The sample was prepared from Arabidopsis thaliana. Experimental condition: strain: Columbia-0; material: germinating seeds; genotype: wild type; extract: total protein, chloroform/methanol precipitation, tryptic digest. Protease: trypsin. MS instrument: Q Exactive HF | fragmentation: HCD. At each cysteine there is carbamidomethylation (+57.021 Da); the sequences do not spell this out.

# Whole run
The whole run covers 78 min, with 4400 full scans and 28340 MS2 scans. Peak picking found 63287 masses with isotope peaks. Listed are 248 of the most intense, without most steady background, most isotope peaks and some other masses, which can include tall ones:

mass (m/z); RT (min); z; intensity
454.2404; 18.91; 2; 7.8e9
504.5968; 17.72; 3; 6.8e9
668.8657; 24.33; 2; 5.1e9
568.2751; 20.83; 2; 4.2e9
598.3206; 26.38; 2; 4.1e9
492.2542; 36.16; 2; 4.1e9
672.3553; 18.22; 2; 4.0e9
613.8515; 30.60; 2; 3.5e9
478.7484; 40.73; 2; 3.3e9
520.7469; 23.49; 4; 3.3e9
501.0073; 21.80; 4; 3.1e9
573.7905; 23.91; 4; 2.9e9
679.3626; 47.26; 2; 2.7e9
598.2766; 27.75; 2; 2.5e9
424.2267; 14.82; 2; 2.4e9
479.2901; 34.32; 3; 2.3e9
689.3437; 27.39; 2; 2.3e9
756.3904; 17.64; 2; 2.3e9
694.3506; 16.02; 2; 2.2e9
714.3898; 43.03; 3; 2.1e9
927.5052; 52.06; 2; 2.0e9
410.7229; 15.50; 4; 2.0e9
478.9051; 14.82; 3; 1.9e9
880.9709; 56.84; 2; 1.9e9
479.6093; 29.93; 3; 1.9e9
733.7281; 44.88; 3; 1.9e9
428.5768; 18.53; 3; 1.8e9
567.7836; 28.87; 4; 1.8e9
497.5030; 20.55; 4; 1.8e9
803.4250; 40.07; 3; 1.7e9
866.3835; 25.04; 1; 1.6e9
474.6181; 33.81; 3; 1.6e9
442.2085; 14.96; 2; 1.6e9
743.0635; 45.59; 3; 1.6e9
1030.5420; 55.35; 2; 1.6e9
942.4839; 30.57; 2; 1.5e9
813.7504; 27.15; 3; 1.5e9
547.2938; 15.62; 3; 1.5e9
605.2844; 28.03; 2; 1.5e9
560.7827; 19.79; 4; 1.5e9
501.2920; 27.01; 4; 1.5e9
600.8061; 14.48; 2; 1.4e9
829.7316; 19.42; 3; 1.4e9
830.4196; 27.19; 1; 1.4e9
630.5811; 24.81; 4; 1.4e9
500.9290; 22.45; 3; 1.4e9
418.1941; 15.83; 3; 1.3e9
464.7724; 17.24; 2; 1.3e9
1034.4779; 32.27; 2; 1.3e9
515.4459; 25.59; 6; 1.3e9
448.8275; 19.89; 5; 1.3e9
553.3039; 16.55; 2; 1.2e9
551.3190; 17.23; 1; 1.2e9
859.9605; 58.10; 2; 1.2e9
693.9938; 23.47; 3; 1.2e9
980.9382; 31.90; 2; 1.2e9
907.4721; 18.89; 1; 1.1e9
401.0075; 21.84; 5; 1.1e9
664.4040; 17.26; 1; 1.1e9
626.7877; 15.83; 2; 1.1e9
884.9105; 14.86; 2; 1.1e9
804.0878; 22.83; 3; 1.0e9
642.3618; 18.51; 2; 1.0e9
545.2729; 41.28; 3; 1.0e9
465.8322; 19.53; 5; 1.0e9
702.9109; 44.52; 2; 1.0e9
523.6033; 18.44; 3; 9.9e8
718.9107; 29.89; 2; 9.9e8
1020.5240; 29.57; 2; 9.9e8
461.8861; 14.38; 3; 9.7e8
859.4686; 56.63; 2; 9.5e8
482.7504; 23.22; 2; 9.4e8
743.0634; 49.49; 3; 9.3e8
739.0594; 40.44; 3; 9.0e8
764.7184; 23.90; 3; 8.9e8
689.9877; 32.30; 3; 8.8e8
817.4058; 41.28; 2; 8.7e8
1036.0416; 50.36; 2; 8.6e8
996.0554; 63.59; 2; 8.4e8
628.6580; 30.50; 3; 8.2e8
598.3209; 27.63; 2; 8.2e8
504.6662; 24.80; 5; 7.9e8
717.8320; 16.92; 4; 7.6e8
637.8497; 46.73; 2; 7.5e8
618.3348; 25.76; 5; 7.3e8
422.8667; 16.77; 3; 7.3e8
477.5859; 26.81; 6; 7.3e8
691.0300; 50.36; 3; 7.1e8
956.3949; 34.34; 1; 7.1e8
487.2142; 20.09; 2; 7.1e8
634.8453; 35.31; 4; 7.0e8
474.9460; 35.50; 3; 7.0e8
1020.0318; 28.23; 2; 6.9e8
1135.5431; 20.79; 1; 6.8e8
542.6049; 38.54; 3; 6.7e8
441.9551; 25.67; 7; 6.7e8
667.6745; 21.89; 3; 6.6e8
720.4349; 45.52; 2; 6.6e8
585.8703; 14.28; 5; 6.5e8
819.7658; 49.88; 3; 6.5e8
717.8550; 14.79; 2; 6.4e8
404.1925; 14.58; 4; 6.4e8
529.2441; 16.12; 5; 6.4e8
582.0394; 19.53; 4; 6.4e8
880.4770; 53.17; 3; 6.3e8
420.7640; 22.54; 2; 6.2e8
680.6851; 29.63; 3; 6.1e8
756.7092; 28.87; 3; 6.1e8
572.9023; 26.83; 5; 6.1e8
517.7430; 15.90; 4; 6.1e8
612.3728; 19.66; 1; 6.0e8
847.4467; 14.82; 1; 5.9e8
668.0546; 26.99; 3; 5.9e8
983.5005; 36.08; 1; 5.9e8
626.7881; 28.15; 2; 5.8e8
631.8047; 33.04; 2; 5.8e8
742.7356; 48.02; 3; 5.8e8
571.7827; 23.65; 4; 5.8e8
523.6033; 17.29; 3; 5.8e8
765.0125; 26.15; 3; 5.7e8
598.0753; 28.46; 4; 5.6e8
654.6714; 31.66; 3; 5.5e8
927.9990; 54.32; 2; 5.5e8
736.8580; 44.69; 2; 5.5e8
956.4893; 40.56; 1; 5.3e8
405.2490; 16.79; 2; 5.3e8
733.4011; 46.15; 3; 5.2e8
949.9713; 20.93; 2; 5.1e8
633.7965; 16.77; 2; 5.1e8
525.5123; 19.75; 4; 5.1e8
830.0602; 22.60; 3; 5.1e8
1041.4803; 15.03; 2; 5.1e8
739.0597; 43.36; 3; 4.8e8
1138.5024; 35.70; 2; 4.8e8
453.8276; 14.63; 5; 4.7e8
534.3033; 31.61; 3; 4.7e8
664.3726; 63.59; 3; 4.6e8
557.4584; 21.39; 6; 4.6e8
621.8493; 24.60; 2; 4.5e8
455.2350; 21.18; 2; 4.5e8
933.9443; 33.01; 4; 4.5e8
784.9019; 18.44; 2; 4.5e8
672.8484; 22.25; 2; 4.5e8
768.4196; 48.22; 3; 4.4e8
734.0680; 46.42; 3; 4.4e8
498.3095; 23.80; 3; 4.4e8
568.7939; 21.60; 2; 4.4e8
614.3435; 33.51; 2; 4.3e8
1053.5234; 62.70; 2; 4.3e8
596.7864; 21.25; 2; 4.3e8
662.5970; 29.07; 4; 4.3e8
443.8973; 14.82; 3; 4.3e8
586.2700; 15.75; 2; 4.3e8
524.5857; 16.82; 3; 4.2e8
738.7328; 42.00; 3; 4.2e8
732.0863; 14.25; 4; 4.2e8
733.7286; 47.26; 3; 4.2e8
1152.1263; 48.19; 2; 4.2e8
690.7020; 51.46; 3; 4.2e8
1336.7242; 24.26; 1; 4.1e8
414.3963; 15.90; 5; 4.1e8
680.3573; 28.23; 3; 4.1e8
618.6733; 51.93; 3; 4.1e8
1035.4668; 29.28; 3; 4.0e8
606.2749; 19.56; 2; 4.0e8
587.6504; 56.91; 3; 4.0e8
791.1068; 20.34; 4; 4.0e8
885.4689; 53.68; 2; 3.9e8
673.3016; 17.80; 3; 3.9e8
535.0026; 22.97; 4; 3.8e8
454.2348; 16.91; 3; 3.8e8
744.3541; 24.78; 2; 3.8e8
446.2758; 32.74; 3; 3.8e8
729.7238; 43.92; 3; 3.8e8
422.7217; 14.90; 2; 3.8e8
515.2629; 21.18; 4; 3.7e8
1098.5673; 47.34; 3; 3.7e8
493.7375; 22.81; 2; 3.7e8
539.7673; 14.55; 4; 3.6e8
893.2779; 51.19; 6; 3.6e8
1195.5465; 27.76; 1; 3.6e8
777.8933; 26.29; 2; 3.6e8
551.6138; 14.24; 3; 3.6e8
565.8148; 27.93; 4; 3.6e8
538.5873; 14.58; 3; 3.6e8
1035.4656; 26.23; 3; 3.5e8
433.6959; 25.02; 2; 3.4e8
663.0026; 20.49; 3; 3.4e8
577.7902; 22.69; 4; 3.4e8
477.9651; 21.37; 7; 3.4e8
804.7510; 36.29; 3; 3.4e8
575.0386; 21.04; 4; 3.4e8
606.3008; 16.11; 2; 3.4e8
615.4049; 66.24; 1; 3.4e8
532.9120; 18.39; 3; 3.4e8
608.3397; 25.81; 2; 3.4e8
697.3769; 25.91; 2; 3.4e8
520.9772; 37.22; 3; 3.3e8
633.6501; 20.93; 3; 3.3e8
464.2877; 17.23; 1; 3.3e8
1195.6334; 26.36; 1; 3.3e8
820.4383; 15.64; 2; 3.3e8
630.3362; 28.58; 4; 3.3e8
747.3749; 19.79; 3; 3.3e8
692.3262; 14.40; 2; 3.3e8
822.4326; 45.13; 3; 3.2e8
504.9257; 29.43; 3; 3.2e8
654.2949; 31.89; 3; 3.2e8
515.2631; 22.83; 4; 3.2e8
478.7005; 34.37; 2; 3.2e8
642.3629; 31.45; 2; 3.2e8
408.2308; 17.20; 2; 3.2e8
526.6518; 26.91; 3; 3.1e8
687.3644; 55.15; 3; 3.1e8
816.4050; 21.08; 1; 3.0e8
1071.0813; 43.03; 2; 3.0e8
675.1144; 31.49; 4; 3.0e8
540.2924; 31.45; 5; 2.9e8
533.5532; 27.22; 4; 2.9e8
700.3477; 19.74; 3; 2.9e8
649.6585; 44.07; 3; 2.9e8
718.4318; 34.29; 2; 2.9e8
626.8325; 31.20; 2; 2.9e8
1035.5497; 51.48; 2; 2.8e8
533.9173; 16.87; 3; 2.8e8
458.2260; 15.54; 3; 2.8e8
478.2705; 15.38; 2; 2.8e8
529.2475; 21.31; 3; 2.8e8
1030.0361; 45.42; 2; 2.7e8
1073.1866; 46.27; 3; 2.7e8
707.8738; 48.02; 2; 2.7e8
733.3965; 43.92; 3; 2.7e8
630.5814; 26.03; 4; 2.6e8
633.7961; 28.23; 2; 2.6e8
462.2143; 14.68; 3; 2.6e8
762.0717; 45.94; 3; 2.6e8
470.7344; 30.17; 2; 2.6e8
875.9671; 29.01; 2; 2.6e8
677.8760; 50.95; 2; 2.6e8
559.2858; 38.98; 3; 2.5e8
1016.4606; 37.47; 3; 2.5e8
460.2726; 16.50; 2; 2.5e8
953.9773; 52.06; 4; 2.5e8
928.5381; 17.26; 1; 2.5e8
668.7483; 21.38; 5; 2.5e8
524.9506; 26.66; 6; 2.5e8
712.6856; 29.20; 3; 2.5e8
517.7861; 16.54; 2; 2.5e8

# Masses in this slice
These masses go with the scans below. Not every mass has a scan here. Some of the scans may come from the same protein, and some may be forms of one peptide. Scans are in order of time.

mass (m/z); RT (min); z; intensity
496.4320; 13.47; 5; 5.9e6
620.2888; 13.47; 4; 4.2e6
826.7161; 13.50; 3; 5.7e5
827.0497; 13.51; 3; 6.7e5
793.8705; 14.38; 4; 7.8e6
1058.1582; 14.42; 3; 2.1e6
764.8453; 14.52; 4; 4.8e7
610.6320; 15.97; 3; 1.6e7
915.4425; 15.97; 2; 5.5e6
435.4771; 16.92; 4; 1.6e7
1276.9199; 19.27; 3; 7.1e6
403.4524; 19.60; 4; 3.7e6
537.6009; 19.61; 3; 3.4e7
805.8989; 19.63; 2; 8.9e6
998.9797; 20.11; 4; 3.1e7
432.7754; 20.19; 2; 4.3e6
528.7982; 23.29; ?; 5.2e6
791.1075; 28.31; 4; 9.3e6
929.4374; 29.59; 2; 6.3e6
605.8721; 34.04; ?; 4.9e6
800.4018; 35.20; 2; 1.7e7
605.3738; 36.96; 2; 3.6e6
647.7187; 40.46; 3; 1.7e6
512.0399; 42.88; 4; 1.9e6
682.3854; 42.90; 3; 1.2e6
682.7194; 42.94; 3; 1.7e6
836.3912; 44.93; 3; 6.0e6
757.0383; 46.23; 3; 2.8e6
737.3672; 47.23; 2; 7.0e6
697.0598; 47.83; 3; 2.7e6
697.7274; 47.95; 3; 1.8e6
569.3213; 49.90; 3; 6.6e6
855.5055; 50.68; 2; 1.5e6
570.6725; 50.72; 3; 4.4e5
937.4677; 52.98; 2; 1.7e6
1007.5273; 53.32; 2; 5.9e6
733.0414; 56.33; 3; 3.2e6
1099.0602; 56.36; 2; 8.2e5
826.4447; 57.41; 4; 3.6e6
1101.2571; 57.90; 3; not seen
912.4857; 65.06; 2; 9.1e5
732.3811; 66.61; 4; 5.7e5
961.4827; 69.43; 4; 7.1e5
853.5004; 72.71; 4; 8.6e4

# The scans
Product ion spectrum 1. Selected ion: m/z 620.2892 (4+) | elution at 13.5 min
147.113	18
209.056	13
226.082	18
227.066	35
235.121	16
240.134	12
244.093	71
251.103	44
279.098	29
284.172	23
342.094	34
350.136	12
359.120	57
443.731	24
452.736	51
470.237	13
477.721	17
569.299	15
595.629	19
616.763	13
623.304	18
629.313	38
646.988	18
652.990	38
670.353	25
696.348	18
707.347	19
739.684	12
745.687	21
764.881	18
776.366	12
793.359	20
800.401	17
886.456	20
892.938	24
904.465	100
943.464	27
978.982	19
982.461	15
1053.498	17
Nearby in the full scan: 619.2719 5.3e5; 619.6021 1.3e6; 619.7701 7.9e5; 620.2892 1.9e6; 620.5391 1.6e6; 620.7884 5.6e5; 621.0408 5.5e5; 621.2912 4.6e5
Peak labels:
904.465 → y8
244.093 → b2
359.120 → b3
452.736 → y8^2
251.103 → DY-CO internal
652.990 → y19^3
629.313 → y18^3
227.066 → b2-NH3
342.094 → b3-NH3
279.098 → DY internal
943.464 → y18^2
670.353 → y6
892.938 → y17^2
443.731 → y8-H2O^2
284.172 → y2
745.687 → y21^3
886.456 → y8-H2O
595.629 → y17^3
707.347 → y20^3
978.982 → y19^2
226.082 → b2-H2O
147.113 → y1
764.881 → y14^2
696.348 → y13^2
800.401 → y15^2
235.121 → PH internal
569.299 → y5
470.237 → y4
350.136 → DYA internal
Best candidate: DQDYATGQAHGHGHVPHTVGEHK - almost certain

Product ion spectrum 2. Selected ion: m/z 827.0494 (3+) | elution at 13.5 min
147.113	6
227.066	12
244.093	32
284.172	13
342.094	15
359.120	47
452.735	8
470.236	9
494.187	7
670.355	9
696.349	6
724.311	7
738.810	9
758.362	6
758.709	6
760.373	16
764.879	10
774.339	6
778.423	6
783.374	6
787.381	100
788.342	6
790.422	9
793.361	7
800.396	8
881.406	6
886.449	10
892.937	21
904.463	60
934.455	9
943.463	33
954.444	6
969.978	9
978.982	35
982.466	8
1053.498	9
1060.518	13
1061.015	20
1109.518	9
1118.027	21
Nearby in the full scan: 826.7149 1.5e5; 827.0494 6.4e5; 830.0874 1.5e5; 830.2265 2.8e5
Peak labels:
904.463 → y8
359.120 → b3
978.982 → y19^2
943.463 → y18^2
244.093 → b2
892.937 → y17^2
1118.027 → y21^2
1061.015 → y20^2+i
342.094 → b3-NH3
284.172 → y2
1060.518 → y20^2
227.066 → b2-NH3
764.879 → y14^2
886.449 → y8-H2O
470.236 → y4
670.355 → y6
1109.518 → y21-NH3^2
934.455 → y18-H2O^2
969.978 → y19-H2O^2
452.735 → y8^2
800.396 → y15^2
696.349 → y13^2
147.113 → y1
Best candidate: DQDYATGQAHGHGHVPHTVGEHK picked at isotope +1 - almost certain

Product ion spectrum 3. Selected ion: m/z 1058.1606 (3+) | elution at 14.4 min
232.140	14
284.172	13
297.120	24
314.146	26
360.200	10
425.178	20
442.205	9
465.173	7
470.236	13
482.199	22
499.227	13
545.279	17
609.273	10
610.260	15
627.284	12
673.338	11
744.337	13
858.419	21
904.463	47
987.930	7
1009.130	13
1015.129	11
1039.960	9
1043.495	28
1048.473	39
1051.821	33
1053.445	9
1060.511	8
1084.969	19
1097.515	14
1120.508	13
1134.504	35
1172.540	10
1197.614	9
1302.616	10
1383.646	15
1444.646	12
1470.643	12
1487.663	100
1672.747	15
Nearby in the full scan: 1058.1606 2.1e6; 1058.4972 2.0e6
Peak labels:
904.463 → y8
1134.504 → b21^2
1051.821 → prec-H2O^3
1084.969 → b20^2
284.172 → y2
470.236 → y4
1444.646 → b27^2
1197.614 → y11
1060.511 → y20^2
987.930 → b18^2
Best candidate: YGPGYRDQDYATGQAHGHGHVPHTVGEHK picked at isotope +1 - about even

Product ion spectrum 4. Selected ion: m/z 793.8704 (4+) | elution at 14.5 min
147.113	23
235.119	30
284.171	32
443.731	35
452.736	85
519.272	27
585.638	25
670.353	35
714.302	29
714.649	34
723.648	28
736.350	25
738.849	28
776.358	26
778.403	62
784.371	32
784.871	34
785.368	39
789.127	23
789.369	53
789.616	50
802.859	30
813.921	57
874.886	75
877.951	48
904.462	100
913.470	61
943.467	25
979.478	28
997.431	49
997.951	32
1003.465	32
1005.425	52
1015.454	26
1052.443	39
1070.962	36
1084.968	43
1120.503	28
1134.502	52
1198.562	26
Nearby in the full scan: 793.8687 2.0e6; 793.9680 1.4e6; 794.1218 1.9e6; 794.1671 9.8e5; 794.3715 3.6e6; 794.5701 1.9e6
Peak labels:
904.462 → y8
452.736 → y8^2
789.369 → prec-NH3^4
1134.502 → b21^2
789.616 → prec-NH3^4+i
1084.968 → b20^2
1052.443 → b9
670.353 → y6
443.731 → y8-H2O^2
284.171 → y2
1003.465 → y28^3
714.302 → b13-NH3^2
723.648 → b20^3
943.467 → y18^2
147.113 → y1
Best candidate: YGPGYRDQDYATGQAHGHGHVPHTVGEHK picked at isotope +1 - highly likely

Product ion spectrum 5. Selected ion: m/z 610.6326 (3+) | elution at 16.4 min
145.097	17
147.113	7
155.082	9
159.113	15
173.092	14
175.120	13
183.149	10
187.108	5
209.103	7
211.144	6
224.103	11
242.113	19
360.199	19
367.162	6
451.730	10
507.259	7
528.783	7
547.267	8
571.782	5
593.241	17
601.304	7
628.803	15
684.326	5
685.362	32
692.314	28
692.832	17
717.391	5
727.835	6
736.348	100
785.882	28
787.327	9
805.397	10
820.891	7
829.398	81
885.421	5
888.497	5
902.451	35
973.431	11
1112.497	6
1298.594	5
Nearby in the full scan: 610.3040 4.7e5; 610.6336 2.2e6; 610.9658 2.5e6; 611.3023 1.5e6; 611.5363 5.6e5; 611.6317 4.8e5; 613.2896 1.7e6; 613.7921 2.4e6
Peak labels:
902.451 → y8
692.314 → y6
593.241 → y5
175.120 → y1
451.730 → y8^2
805.397 → y7
601.304 → y11^2
209.103 → b2
885.421 → y8-NH3
Best candidate: HAEKYPTTPIVCSGNR - highly likely

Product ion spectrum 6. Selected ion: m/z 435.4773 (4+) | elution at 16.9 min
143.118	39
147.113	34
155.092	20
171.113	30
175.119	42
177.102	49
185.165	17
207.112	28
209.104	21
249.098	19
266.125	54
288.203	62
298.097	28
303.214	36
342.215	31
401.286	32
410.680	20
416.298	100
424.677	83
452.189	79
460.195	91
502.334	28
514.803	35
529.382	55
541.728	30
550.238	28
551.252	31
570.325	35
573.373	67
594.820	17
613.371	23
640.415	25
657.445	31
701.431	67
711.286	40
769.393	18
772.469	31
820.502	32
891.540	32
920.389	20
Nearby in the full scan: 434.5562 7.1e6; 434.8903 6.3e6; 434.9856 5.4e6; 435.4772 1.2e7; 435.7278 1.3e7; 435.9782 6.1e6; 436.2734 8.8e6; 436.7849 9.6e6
Peak labels:
416.298 → y3
460.195 → b8^2
424.677 → b7^2
452.189 → b4
529.382 → y4
266.125 → b2
711.286 → b6
303.214 → y2
514.803 → y8^2
147.113 → y1
891.540 → y7
820.502 → y6
551.252 → b5
657.445 → y5
541.728 → b9^2
298.097 → CH internal
640.415 → y5-NH3
209.104 → HA internal
249.098 → b2-NH3
594.820 → y9^2
Best candidate: HQADVCHAYQILRK - almost certain

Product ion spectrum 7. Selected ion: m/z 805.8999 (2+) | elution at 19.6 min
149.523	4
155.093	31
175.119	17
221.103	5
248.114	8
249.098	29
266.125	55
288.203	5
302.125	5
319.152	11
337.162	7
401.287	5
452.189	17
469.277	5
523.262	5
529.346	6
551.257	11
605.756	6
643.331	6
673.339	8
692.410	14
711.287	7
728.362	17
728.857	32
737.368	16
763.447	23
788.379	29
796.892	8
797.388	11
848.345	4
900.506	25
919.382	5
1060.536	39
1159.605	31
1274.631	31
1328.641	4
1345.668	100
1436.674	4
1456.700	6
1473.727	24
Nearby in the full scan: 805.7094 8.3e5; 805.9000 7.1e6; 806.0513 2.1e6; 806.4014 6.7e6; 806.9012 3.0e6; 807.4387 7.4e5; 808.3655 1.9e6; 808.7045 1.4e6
Against scan 6, this peptide measures about 128.09 Da lighter. The peaks in common include scan 6's b2, b4, b5 and b6. Moved by the same mass: that scan's y2 to 175.119 (y1 here), y3 to 288.203 (y2 here), y4 to 401.287 (y3 here), y5 to 529.346 (y4 here), y6 to 692.410 (y5 here).
Peak labels:
1345.668 → y11
266.125 → b2
1060.536 → y8
728.857 → y12-NH3^2
1159.605 → y9
1274.631 → y10
249.098 → b2-NH3
900.506 → y7
1473.727 → y12
763.447 → y6
452.189 → b4
728.362 → y12-H2O^2
175.119 → y1
737.368 → y12^2
692.410 → y5
319.152 → b3-H2O
797.388 → prec-NH3^2
551.257 → b5
248.114 → b2-H2O
673.339 → y11^2
796.892 → prec-H2O^2
337.162 → b3
711.287 → b6
1456.700 → y12-NH3
605.756 → b10^2
529.346 → y4
288.203 → y2
919.382 → b8
401.287 → y3
523.262 → a5
848.345 → b7
1328.641 → y11-NH3
1436.674 → b12
Best candidate: HQADVCHAYQILR - almost certain

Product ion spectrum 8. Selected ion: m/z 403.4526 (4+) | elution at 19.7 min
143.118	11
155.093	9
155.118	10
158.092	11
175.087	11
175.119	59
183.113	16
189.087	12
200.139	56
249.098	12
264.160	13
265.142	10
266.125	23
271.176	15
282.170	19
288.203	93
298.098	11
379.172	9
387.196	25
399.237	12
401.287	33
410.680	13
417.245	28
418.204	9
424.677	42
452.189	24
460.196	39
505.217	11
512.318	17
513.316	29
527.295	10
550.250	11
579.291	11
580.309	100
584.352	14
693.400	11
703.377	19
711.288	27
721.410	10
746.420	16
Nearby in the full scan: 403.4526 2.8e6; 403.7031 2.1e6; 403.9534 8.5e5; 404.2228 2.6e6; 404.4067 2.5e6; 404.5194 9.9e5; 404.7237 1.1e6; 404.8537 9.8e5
Same neutral mass as scan 7, at another charge and at about the same time. Shared peaks include that scan's b2, b4, b6, y1, y2 and y3.
Peak labels:
580.309 → y9^2
288.203 → y2
175.119 → y1
424.677 → b7^2
460.196 → b8^2
401.287 → y3
711.288 → b6
452.189 → b4
266.125 → b2
512.318 → y4-NH3
746.420 → y6-NH3
271.176 → y2-NH3
249.098 → b2-NH3
298.098 → CH internal
158.092 → y1-NH3
Best candidate: HQADVCHAYQILR - almost certain

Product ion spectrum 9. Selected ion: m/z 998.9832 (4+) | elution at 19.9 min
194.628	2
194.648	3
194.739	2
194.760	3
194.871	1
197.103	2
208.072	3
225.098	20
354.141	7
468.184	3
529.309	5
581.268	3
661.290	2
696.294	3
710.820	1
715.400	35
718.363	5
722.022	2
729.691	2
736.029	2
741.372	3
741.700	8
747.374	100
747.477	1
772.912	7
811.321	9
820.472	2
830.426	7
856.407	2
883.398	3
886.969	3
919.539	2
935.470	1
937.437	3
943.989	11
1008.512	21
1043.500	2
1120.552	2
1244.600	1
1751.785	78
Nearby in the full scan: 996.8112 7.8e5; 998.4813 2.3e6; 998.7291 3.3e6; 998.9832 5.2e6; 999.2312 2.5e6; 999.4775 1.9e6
Peak labels: -
Best candidate: no reliable match

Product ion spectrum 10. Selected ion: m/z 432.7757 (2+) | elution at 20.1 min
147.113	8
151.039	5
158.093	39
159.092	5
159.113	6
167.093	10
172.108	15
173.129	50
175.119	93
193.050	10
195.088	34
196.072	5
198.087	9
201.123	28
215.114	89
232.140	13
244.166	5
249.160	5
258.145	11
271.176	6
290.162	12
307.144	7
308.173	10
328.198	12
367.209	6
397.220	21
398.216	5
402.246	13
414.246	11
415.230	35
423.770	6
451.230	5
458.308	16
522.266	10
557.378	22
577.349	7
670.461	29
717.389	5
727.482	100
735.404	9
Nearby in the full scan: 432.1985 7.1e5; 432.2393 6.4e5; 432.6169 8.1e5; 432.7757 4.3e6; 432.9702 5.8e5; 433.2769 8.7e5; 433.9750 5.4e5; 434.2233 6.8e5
Peak labels:
727.482 → y7
175.119 → y1
158.093 → y1-NH3
195.088 → b2
670.461 → y6
557.378 → y5
458.308 → y4
290.162 → b3-H2O
167.093 → a2
308.173 → b3
577.349 → b6
271.176 → y2-NH3
423.770 → prec-H2O^2
Best candidate: HGLVGLIR - almost certain

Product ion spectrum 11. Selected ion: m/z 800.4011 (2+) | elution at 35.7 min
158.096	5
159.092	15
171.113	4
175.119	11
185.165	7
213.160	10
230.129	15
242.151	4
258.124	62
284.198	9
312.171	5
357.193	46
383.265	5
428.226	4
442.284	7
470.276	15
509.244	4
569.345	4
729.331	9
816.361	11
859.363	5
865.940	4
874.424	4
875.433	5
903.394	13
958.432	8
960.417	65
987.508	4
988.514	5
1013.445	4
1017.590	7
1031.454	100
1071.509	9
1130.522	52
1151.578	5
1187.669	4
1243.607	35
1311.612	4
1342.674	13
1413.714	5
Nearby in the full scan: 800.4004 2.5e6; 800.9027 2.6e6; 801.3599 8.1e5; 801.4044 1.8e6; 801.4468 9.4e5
Peak labels:
1031.454 → y10
960.417 → y9
258.124 → b2
1130.522 → y11
357.193 → b3
1243.607 → y12
470.276 → b4
159.092 → immonium W
230.129 → a2
903.394 → y8
1342.674 → y13
816.361 → y7
175.119 → y1
213.160 → VL internal
729.331 → y6
284.198 → AVL internal
185.165 → VL-CO internal
442.284 → a4
383.265 → AVLV internal
1413.714 → y14
569.345 → b5
509.244 → y4
1013.445 → y10-H2O
171.113 → AV internal
Best candidate: WAVLVAGSSGYGNYR - almost certain

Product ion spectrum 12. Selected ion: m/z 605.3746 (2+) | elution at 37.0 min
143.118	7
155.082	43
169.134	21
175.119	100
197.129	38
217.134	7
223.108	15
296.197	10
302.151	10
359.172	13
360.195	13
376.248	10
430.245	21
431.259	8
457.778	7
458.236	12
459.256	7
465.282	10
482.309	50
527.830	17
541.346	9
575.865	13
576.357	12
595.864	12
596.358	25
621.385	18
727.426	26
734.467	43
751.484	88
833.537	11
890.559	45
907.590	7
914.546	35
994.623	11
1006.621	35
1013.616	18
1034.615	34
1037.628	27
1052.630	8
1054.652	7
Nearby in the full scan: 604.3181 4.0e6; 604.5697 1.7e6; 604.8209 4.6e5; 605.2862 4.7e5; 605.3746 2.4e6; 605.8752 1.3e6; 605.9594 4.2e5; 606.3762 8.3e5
Peak labels:
175.119 → y1
751.484 → y7
155.082 → GP internal
197.129 → b2
914.546 → y8
169.134 → a2
1013.616 → y9
360.195 → PVY internal
376.248 → y7^2
296.197 → b3
541.346 → y5
459.256 → b4
457.778 → y8^2
Best candidate: VPVYPIGPIVR - almost certain

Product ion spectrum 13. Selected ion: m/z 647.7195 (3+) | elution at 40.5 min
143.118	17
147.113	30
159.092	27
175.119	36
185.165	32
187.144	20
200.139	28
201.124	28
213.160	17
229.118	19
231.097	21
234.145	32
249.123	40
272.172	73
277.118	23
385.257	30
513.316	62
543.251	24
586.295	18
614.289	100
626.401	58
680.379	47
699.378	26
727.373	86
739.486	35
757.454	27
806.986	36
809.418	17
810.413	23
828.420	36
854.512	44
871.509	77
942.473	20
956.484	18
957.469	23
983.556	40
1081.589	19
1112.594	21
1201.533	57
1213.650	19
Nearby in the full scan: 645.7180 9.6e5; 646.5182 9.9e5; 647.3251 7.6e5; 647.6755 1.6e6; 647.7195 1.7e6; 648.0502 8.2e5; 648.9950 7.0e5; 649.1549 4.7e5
Peak labels:
871.509 → y15^2
854.512 → b15^2
806.986 → y14^2
234.145 → y2
147.113 → y1
200.139 → b2
757.454 → y13^2
Best candidate: AKEVITNRDILVELLSK - highly likely
Probable co-eluting peptide: REDAAAITEEDLLQIPR [z=3] - y1 175.119, y2 272.172, y3 385.257, y4 513.316, b5 543.251, b6 614.289, y5 626.401, b7 727.373, y6 739.486, b8 828.420, b9 957.469, y8 983.556, y9 1112.594, b11 1201.533, y10 1213.650

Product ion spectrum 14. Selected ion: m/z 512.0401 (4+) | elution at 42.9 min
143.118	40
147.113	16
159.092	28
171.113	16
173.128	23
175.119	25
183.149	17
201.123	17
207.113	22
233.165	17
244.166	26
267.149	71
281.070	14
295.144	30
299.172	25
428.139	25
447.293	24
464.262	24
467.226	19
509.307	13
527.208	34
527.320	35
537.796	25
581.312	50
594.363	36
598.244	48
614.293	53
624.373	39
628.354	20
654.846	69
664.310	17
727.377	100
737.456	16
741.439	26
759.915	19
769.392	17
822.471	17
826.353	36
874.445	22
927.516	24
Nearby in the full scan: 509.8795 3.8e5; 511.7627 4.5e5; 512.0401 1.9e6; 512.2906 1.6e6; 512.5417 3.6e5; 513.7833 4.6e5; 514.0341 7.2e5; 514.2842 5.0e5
Peak labels:
654.846 → y10^2
581.312 → y9^2
143.118 → a2
624.373 → b6
527.320 → b5
159.092 → immonium W
741.439 → y6
244.166 → y2
537.796 → y8^2
927.516 → y7
464.262 → y7^2
628.354 → y5
759.915 → y12^2
147.113 → y1
737.456 → b7
171.113 → b2
509.307 → b5-H2O
Best candidate: GLVKEPIFSFWLNRNPK - almost certain

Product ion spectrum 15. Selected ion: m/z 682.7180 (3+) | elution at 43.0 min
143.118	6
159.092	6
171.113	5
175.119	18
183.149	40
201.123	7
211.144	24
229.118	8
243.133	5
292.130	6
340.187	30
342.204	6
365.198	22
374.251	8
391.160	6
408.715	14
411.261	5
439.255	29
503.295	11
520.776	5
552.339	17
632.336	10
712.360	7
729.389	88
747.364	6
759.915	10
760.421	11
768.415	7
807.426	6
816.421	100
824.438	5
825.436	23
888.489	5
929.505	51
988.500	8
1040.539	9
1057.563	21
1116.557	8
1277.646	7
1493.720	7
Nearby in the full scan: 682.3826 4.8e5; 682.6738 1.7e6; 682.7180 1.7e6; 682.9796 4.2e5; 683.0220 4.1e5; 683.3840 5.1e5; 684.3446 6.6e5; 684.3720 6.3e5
Peak labels:
929.505 → y15-NH3^2
1057.563 → y8-NH3
760.421 → y12^2+i
759.915 → y12^2
143.118 → a2
159.092 → immonium W
824.438 → y13^2
171.113 → b2
888.489 → y14^2
Best candidate: GLVKEPIFSFWLNRNPK picked at isotope +1 - more likely than not

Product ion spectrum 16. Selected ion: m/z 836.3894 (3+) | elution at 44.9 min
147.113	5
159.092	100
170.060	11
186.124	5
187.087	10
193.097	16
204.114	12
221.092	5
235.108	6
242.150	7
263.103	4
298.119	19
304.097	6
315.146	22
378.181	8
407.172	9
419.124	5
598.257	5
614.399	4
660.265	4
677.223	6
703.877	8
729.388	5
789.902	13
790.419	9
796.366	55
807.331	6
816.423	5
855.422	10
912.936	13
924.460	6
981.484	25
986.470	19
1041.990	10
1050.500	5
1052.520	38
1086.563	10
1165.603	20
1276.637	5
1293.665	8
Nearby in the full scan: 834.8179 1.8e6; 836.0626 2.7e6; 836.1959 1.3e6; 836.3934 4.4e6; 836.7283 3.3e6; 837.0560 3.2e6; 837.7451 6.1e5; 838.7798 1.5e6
Peak labels:
159.092 → immonium W
796.366 → y7
1052.520 → y10
981.484 → y9
315.146 → WQ internal
1165.603 → y11
986.470 → y18^2
193.097 → a2
789.902 → y15^2
912.936 → y17^2
1041.990 → y19-NH3^2
855.422 → y16^2
407.172 → b3
1293.665 → y12
378.181 → y3
703.877 → y13^2
242.150 → LQ internal
924.460 → y8
235.108 → FD-CO internal
304.097 → DMG internal
419.124 → DMGD internal
1276.637 → y12-NH3
221.092 → b2
147.113 → y1
186.124 → GK internal
1050.500 → y19^2
263.103 → FD internal
Best candidate: GYWQFDMGDLQIAGKPTGYCAK picked at isotope +1 - almost certain

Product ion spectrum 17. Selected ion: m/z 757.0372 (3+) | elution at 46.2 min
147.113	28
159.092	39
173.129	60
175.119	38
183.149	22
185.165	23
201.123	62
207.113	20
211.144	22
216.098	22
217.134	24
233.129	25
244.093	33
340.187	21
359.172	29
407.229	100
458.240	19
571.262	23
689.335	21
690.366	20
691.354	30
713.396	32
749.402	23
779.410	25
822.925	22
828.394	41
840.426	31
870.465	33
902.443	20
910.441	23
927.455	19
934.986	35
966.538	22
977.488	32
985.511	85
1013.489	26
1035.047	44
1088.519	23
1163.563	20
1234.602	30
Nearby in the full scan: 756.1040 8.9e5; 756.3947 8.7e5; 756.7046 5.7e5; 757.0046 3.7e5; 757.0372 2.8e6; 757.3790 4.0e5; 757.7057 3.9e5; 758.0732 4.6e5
Peak labels:
407.229 → y3
159.092 → immonium W
244.093 → b2
977.488 → y8
840.426 → y7
1234.602 → y10
359.172 → PFN internal
147.113 → y1
216.098 → a2
1163.563 → y9
458.240 → PFNV internal
Best candidate: QDFSPFNVVAWHGNYVPYK picked at isotope +1 - more likely than not; else QDFSPFN[+0.9840]VVAWHGNYVPYK - less likely
The 1 Da shift has two readings: isotope or deamidation.

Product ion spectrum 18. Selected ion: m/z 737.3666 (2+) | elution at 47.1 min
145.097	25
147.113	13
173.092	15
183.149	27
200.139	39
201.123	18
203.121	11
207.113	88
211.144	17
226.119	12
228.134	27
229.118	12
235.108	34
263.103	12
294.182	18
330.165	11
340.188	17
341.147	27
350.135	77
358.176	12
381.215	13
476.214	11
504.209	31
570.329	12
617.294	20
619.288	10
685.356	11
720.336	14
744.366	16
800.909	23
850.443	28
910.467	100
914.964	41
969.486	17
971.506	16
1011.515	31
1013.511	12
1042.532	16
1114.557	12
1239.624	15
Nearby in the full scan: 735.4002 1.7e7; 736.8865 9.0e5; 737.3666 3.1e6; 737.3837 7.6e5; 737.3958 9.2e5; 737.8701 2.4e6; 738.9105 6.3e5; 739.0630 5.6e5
Peak labels:
910.467 → y7
207.113 → a2
350.135 → b3
235.108 → b2
1011.515 → y8
504.209 → PQDY internal
341.147 → PQD internal
617.294 → PQDYI internal
201.123 → DL-CO internal
294.182 → y2
1239.624 → y10
147.113 → y1
570.329 → y4
226.119 → PQ internal
229.118 → DL internal
263.103 → FD internal
330.165 → DLT internal
685.356 → y5
Best candidate: SFDLTPQDYIFK - almost certain

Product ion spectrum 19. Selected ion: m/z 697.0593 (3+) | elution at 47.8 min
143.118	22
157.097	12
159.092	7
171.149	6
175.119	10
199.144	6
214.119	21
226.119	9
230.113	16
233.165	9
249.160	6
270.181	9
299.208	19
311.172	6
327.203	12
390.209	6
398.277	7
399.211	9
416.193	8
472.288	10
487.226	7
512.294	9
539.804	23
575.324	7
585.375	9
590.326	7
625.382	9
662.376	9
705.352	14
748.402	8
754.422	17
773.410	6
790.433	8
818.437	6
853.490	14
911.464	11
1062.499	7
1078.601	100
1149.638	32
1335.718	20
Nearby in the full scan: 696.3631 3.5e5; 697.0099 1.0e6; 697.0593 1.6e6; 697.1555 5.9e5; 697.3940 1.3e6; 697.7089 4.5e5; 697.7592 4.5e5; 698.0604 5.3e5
Peak labels:
1078.601 → y9
1149.638 → y10
539.804 → y9^2
214.119 → b3
299.208 → a4
754.422 → y6
230.113 → TQ internal
853.490 → y7
157.097 → b2
327.203 → b4
175.119 → y1
625.382 → y5
512.294 → y4
226.119 → PQ internal
270.181 → VGI internal
399.211 → y3
416.193 → TQW internal
159.092 → immonium W
575.324 → y10^2
199.144 → VV internal
171.149 → VV-CO internal
Best candidate: GVGIVVTQWAPQVEILSHR - about even; else GVGLVVTQWAPQVEILSHR - about even
These differ only by I and L, which have the same mass.

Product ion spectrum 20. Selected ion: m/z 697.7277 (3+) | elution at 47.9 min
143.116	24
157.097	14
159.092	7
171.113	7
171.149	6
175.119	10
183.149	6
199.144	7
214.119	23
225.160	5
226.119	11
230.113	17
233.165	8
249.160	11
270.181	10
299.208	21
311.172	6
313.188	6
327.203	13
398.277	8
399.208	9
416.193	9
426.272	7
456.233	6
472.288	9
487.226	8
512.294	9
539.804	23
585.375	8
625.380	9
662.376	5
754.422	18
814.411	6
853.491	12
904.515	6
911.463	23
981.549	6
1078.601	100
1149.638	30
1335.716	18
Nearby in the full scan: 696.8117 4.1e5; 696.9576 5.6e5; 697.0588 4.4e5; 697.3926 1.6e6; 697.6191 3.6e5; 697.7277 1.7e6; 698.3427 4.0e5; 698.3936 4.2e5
Peak labels:
1078.601 → y9
1149.638 → y10
539.804 → y9^2
214.119 → b3
299.208 → a4
754.422 → y6
230.113 → TQ internal
157.097 → b2
327.203 → b4
853.491 → y7
226.119 → PQ internal
175.119 → y1
270.181 → VGI internal
512.294 → y4
625.380 → y5
416.193 → TQW internal
399.208 → y3
398.277 → a5
159.092 → immonium W
171.113 → GI internal
199.144 → VV internal
426.272 → b5
981.549 → y8
171.149 → VV-CO internal
Best candidate: GVGIVVTQWAPQVEILSHR picked at isotope +2 - more likely than not; else GVGLVVTQWAPQVEILSHR picked at isotope +2 - less likely
These differ only by I and L, which have the same mass.

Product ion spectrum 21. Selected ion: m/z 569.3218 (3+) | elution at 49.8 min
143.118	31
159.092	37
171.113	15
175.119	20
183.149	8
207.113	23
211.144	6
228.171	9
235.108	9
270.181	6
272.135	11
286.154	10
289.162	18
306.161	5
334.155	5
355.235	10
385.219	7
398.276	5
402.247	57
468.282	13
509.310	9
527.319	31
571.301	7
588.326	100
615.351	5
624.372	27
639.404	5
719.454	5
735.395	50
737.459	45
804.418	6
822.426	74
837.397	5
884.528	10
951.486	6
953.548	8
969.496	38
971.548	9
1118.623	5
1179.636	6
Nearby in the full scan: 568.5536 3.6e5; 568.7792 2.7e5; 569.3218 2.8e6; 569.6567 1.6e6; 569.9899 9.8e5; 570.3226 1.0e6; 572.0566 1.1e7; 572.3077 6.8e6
Compared with scan 14, the neutral mass is about 339.19 Da lighter. Shared peaks include scan 14's b2, b5, b6 and b7. Shifted by that mass: that scan's y5 to 289.162 (y2 here), y6 to 402.247 (y3 here), y7 to 588.326 (y4 here).
Peak labels:
588.326 → y4
822.426 → y6
402.247 → y3
735.395 → y5
737.459 → b7
969.496 → y7
159.092 → immonium W
143.118 → a2
527.319 → b5
624.372 → b6
207.113 → FS-CO internal
175.119 → y1
289.162 → y2
171.113 → b2
468.282 → KEPI internal
272.135 → y2-NH3
286.154 → y4-NH3^2
884.528 → b8
509.310 → b5-H2O
235.108 → FS internal
228.171 → VK internal
183.149 → PI-CO internal
953.548 → b9-H2O
571.301 → y4-NH3
385.219 → y3-NH3
270.181 → b3
951.486 → y7-H2O
1179.636 → y9
804.418 → y6-H2O
211.144 → PI internal
398.276 → b4
334.155 → FW internal
1118.623 → b10
306.161 → FW-CO internal
Best candidate: GLVKEPIFSFWLNR - almost certain

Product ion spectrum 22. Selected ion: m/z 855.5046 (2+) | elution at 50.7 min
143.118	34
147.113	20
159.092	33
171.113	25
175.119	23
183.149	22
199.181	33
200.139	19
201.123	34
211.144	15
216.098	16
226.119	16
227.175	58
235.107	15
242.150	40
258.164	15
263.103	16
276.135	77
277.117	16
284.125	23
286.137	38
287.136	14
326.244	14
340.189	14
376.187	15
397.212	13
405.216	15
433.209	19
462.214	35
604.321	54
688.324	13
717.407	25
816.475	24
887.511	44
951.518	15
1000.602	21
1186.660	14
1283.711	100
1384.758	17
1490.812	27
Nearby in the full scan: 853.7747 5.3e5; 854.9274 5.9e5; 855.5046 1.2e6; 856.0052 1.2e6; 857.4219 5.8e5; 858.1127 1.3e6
Peak labels:
1283.711 → y12
227.175 → b2
604.321 → y5
887.511 → y8
199.181 → a2
717.407 → y6
816.475 → y7
175.119 → y1
284.125 → PGE internal
1000.602 → y9
1384.758 → y13
326.244 → b3
1186.660 → y11
397.212 → PGEI internal
Best candidate: LLVTPGEIAVIPQGFR - almost certain

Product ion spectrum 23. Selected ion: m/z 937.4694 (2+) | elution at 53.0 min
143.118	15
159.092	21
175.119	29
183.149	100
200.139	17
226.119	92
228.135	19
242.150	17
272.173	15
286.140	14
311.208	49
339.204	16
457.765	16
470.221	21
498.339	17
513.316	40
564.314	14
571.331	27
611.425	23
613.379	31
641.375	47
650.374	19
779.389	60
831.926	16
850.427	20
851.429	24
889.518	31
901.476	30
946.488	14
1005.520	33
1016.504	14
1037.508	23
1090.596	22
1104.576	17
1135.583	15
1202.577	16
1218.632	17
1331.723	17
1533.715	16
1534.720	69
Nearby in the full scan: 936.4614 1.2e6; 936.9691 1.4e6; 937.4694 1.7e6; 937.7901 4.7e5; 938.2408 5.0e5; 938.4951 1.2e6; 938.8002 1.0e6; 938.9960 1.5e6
Peak labels:
226.119 → b3
1534.720 → y12+i
779.389 → y5
311.208 → a4
851.429 → y6+i
159.092 → immonium W
470.221 → PWW internal
850.427 → y6
339.204 → b4
1533.715 → y12
1135.583 → y8
Best candidate: AGPIPEDGVWAPWWYK picked at isotope +2 - more likely than not

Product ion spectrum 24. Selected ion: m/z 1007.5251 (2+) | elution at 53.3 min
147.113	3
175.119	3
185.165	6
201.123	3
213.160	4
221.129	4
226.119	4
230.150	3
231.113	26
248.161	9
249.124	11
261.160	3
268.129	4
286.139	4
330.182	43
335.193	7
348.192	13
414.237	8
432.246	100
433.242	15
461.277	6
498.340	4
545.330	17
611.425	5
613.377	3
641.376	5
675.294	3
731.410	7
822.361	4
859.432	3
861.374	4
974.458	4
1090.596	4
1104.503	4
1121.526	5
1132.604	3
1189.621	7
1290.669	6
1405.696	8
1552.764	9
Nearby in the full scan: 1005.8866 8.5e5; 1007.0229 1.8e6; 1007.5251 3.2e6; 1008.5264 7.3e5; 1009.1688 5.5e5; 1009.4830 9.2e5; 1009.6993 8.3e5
Peak labels:
432.246 → y4
330.182 → b3-H2O
231.113 → b2-H2O
545.330 → y5
348.192 → b3
249.124 → b2
1552.764 → y14
248.161 → y2
1405.696 → y13
414.237 → y4-H2O
731.410 → y6
335.193 → y3
1189.621 → y11
461.277 → b4
185.165 → VI-CO internal
1290.669 → y12
221.129 → a2
286.139 → PST internal
268.129 → PST-H2O internal
213.160 → VI internal
201.123 → TV internal
147.113 → y1
230.150 → y2-H2O
1132.604 → y10
261.160 → IF internal
Best candidate: FTVIFDTGSSNLWIPSTK picked at isotope +1 - almost certain

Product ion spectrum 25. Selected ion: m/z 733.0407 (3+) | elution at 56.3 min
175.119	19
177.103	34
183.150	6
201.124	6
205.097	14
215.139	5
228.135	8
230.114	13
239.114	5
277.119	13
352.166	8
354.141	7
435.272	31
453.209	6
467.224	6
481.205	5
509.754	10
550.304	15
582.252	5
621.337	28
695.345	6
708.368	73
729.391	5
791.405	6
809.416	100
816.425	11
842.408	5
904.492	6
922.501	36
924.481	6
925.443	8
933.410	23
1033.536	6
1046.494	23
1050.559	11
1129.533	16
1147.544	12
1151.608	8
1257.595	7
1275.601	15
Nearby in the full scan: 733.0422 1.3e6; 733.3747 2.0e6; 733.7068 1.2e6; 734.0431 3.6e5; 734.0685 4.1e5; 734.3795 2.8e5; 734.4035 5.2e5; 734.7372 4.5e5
Peak labels:
809.416 → y7
708.368 → y6
922.501 → y8
177.103 → a2
435.272 → y3
621.337 → y5
1046.494 → b9
933.410 → b8
175.119 → y1
1129.533 → b10-H2O
1275.601 → b11
550.304 → y4
205.097 → b2
277.119 → FE internal
230.114 → TQ internal
1147.544 → b10
1050.559 → y9
1151.608 → y10
352.166 → b3
1257.595 → b11-H2O
354.141 → THD internal
467.224 → EVTH internal
904.492 → y8-H2O
1033.536 → y9-NH3
201.124 → VT internal
453.209 → VTHD internal
791.405 → y7-H2O
239.114 → TH internal
215.139 → IT internal
481.205 → b4
Best candidate: GFFEVTHDITQLTSADFLR - almost certain

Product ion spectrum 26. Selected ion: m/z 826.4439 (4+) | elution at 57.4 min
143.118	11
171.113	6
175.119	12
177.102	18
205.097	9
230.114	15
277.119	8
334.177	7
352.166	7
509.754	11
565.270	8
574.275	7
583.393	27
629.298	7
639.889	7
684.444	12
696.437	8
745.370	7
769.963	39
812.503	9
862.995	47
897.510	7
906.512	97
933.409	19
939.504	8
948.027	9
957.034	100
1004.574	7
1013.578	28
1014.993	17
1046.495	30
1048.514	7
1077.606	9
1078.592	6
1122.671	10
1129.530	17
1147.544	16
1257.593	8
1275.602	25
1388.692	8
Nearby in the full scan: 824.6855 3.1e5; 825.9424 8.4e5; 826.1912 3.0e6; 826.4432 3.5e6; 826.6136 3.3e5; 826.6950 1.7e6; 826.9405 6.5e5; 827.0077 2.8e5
Peak labels:
957.034 → y18^2
906.512 → y17^2
862.995 → y16^2
769.963 → y14^2
1046.495 → b9
1013.578 → y19^2
583.393 → y5
1275.602 → b11
933.409 → b8
177.102 → a2
1129.530 → b10-H2O
1147.544 → b10
230.114 → TQ internal
175.119 → y1
684.444 → y6
1122.671 → y11
812.503 → y7
205.097 → b2
948.027 → y18-H2O^2
1077.606 → y20^2
1257.593 → b11-H2O
277.119 → FE internal
1388.692 → b12
565.270 → b10-H2O^2
574.275 → b10^2
897.510 → y17-H2O^2
745.370 → b13^2
1004.574 → y19-H2O^2
352.166 → b3
639.889 → y12^2
629.298 → b11-H2O^2
Best candidate: GFFEVTHDITQLTSADFLRGPGVQTPVIVR picked at isotope +2 - almost certain

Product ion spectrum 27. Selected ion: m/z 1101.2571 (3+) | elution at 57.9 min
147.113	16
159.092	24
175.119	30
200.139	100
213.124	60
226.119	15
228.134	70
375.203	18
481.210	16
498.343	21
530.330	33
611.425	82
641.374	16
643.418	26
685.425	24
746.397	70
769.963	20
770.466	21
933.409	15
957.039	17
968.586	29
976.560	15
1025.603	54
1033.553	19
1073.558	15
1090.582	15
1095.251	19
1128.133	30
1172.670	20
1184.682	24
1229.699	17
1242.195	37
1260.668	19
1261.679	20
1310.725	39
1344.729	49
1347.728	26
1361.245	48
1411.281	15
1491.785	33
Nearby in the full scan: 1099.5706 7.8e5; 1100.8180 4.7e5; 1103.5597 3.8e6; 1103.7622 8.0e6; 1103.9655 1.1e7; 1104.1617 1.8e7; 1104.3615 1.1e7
Peak labels:
1361.245 → y25^2
1310.725 → y24^2
1242.195 → y23^2
1128.133 → y21^2
175.119 → y1
968.586 → y9
1184.682 → y22^2
770.466 → y14^2+i
769.963 → y14^2
1095.251 → prec-NH3^3
957.039 → y18^2
481.210 → b4
933.409 → b8
Best candidate: GFFEVTHDITQLTSADFLRGPGVQTPVIVR picked at isotope +1 - highly likely

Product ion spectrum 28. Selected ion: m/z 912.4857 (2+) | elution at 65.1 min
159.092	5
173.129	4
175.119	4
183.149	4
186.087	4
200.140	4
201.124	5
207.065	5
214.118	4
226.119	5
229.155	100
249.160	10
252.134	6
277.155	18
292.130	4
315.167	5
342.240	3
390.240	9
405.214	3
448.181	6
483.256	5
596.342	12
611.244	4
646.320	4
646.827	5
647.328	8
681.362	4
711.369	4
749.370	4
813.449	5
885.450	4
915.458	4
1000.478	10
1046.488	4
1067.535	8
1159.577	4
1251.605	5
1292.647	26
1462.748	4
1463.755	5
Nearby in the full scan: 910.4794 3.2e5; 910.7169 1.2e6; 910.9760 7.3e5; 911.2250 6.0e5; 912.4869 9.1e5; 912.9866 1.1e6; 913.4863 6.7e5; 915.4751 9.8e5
Peak labels:
229.155 → y2
277.155 → b2
596.342 → PATVNL internal
249.160 → a2
1000.478 → b8
390.240 → b3
448.181 → QGFD internal
201.124 → TV internal
483.256 → PATVN internal
1251.605 → b11-H2O
315.167 → TVN internal
173.129 → TV-CO internal
885.450 → b7
292.130 → YQ internal
186.087 → QG internal
681.362 → b5
214.118 → VN internal
342.240 → y3
405.214 → LYQ internal
Best candidate: LYLYQGFDPATVNLPL - highly likely

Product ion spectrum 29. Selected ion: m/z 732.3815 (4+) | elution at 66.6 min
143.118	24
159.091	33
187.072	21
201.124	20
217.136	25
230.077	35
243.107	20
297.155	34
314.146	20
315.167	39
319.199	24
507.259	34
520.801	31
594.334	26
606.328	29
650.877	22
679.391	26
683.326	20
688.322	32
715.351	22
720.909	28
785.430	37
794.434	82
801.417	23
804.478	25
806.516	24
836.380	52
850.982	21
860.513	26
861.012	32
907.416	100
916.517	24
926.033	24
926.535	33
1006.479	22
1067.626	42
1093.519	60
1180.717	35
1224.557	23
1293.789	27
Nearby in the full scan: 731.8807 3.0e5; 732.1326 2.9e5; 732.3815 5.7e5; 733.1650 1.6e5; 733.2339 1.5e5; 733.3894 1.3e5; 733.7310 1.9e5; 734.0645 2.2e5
Peak labels:
907.416 → y9
794.434 → b14^2
1093.519 → y11
836.380 → y8
785.430 → b14-H2O^2
507.259 → y5
520.801 → b9^2
606.328 → y6
720.909 → b13-H2O^2
594.334 → b10^2
679.391 → b12^2
319.199 → y3
1224.557 → y12
650.877 → b11^2
1006.479 → y10
187.072 → AD internal
850.982 → b15^2
201.124 → y2-NH3
Best candidate: RKPTVMIVDFLGTELMSVADDVGMTAK picked at isotope +2 - almost certain

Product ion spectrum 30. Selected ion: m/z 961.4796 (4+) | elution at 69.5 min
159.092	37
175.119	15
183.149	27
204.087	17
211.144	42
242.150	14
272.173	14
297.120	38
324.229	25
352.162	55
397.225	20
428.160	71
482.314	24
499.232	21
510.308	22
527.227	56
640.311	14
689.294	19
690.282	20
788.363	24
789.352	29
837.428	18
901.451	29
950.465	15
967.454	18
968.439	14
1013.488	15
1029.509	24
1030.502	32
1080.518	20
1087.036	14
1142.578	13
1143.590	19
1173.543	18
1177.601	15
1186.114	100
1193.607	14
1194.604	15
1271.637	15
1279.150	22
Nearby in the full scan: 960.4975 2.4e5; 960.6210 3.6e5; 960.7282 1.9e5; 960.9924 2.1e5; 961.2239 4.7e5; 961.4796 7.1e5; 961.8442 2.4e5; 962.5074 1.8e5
Peak labels:
159.092 → immonium W
901.451 → y16^2
837.428 → y15^2
175.119 → y1
1087.036 → y19^2
242.150 → b3
Best candidate: AGLEVPMSDGVLVNTWEELQGNTLAALREDEELSR picked at isotope +1 - about even; else AGLEVPMSDGVLVN[+0.9840]TWEELQGNTLAALREDEELSR - less likely
The 1 Da shift has two readings: isotope or deamidation.

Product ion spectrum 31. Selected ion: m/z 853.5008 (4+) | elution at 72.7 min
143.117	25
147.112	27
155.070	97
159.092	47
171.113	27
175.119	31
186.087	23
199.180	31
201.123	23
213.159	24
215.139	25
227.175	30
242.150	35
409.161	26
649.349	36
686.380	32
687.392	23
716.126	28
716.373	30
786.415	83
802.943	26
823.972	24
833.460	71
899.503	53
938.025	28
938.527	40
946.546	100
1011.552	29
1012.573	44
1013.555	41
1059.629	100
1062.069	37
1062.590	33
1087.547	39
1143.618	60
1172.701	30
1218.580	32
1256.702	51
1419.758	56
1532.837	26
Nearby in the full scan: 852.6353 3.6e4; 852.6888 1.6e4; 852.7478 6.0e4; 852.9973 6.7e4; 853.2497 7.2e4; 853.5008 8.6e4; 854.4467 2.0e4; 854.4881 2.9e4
Peak labels:
1059.629 → b9
946.546 → b8
786.415 → y8
833.460 → b7
1143.618 → y11
1419.758 → y13
899.503 → y9
1256.702 → y12
1012.573 → y10
938.527 → y17^2+i
1062.069 → y19^2
649.349 → y7
242.150 → QL internal
686.380 → b6
199.180 → II-CO internal
227.175 → II internal
1172.701 → b10
1011.552 → y18^2
938.025 → y17^2
147.112 → y1
1532.837 → y14
215.139 → LT internal
201.123 → SL internal
Best candidate: LKMIEAFIIILTFTQLLYLMLIHAGSLSSK picked at isotope +3 - almost certain

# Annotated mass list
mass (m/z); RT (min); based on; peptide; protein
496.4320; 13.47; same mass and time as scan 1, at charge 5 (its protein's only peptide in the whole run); DQDYATGQAHGHGHVPHTVGEHK; AWPM-19-like family protein (O23029) (rests on one peptide)
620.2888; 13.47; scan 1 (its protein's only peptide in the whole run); DQDYATGQAHGHGHVPHTVGEHK; AWPM-19-like family protein (O23029) (rests on one peptide)
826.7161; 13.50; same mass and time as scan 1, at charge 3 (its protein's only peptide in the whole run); DQDYATGQAHGHGHVPHTVGEHK; AWPM-19-like family protein (O23029) (rests on one peptide)
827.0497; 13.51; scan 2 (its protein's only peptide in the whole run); DQDYATGQAHGHGHVPHTVGEHK picked at isotope +1; AWPM-19-like family protein (O23029) (rests on one peptide)
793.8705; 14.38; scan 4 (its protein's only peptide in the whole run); YGPGYRDQDYATGQAHGHGHVPHTVGEHK picked at isotope +1; AWPM-19-like family protein (O23029) (rests on one peptide)
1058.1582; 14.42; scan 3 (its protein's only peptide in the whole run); YGPGYRDQDYATGQAHGHGHVPHTVGEHK picked at isotope +1 (uncertain); AWPM-19-like family protein (O23029), if the peptide is right (rests on one peptide)
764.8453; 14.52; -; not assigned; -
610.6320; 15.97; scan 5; HAEKYPTTPIVCSGNR; CAT1
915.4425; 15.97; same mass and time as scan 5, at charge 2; HAEKYPTTPIVCSGNR; CAT1
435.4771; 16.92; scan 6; HQADVCHAYQILRK; bVPE
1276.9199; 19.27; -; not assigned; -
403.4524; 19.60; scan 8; HQADVCHAYQILR; bVPE
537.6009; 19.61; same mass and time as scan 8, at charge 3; HQADVCHAYQILR; bVPE
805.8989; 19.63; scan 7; HQADVCHAYQILR; bVPE
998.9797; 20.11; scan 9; not assigned; -
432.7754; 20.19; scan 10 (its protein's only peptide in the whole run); HGLVGLIR; SDR3c (rests on one peptide)
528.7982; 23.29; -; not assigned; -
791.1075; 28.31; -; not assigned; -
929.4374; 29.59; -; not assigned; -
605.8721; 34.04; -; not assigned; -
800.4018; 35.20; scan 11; WAVLVAGSSGYGNYR; bVPE
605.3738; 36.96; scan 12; VPVYPIGPIVR; UGT72D1
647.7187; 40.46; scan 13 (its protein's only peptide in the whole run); AKEVITNRDILVELLSK; CLPR3 (rests on one peptide)
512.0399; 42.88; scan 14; GLVKEPIFSFWLNRNPK; APA3
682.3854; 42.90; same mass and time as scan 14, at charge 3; GLVKEPIFSFWLNRNPK; APA3
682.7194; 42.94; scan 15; GLVKEPIFSFWLNRNPK picked at isotope +1 (uncertain); APA3, if the peptide is right
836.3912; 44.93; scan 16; GYWQFDMGDLQIAGKPTGYCAK picked at isotope +1; APA3
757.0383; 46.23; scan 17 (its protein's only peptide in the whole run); QDFSPFNVVAWHGNYVPYK picked at isotope +1 (uncertain); HGO (rests on one peptide)
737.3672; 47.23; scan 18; SFDLTPQDYIFK; APA3
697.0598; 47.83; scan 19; GVGIVVTQWAPQVEILSHR (I or L uncertain); UGT72D1
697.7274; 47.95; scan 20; GVGIVVTQWAPQVEILSHR picked at isotope +2 (I or L uncertain); UGT72D1
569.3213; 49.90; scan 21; GLVKEPIFSFWLNR; APA3
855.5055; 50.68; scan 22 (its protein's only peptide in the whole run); LLVTPGEIAVIPQGFR; HGO (rests on one peptide)
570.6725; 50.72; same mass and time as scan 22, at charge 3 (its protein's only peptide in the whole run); LLVTPGEIAVIPQGFR; HGO (rests on one peptide)
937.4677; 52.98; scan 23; AGPIPEDGVWAPWWYK picked at isotope +2 (uncertain); At3g05190, if the peptide is right
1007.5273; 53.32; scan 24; FTVIFDTGSSNLWIPSTK picked at isotope +1; APA3
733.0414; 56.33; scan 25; GFFEVTHDITQLTSADFLR; CAT1
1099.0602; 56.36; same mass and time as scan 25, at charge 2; GFFEVTHDITQLTSADFLR; CAT1
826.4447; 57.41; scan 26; GFFEVTHDITQLTSADFLRGPGVQTPVIVR picked at isotope +2; CAT1
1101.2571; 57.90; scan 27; GFFEVTHDITQLTSADFLRGPGVQTPVIVR picked at isotope +1; CAT1
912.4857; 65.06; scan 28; LYLYQGFDPATVNLPL; bVPE
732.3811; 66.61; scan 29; RKPTVMIVDFLGTELMSVADDVGMTAK picked at isotope +2; UGT72D1
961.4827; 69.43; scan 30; AGLEVPMSDGVLVNTWEELQGNTLAALREDEELSR picked at isotope +1 (only a guess); UGT72D1, if the peptide is right
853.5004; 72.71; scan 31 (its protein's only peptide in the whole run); LKMIEAFIIILTFTQLLYLMLIHAGSLSSK picked at isotope +3; AWPM-19-like family protein (O23029) (rests on one peptide)

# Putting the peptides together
- Scans 1, 2, 4 and 31: 3 peptides of AWPM-19-like family protein (At1g04560, O23029). These scans cover residues 119-177 of its 186 residues. Scan 3 may belong here too.
- Scans 5, 25, 26 and 27: 3 peptides of Catalase-1 (CAT1, Q96528). These scans cover residues 73-102 and 402-417 of its 492 residues.
- Scans 6, 7, 8, 11 and 28: 4 peptides of Vacuolar-processing enzyme beta-isozyme (bVPE, Q39044). These scans cover residues 52-80 and 317-332 of its 486 residues.
- Scans 12, 19, 20 and 29: 3 peptides of UDP-glycosyltransferase 72D1 (UGT72D1, Q9ZU72). These scans cover residues 106-132, 236-246 and 334-352 of its 470 residues. Scan 30 may belong here too.
- Scans 14, 16, 18, 21 and 24: 5 peptides of Aspartic proteinase A3 (APA3, Q9XEC4). These scans cover residues 100-117, 218-234, 264-285 and 444-455 of its 508 residues. Scan 15 may belong here too.
- Scans 17 and 22: 2 peptides of Homogentisate 1,2-dioxygenase (HGO, Q9ZRA2). These scans cover residues 178-193 and 264-282 of its 461 residues.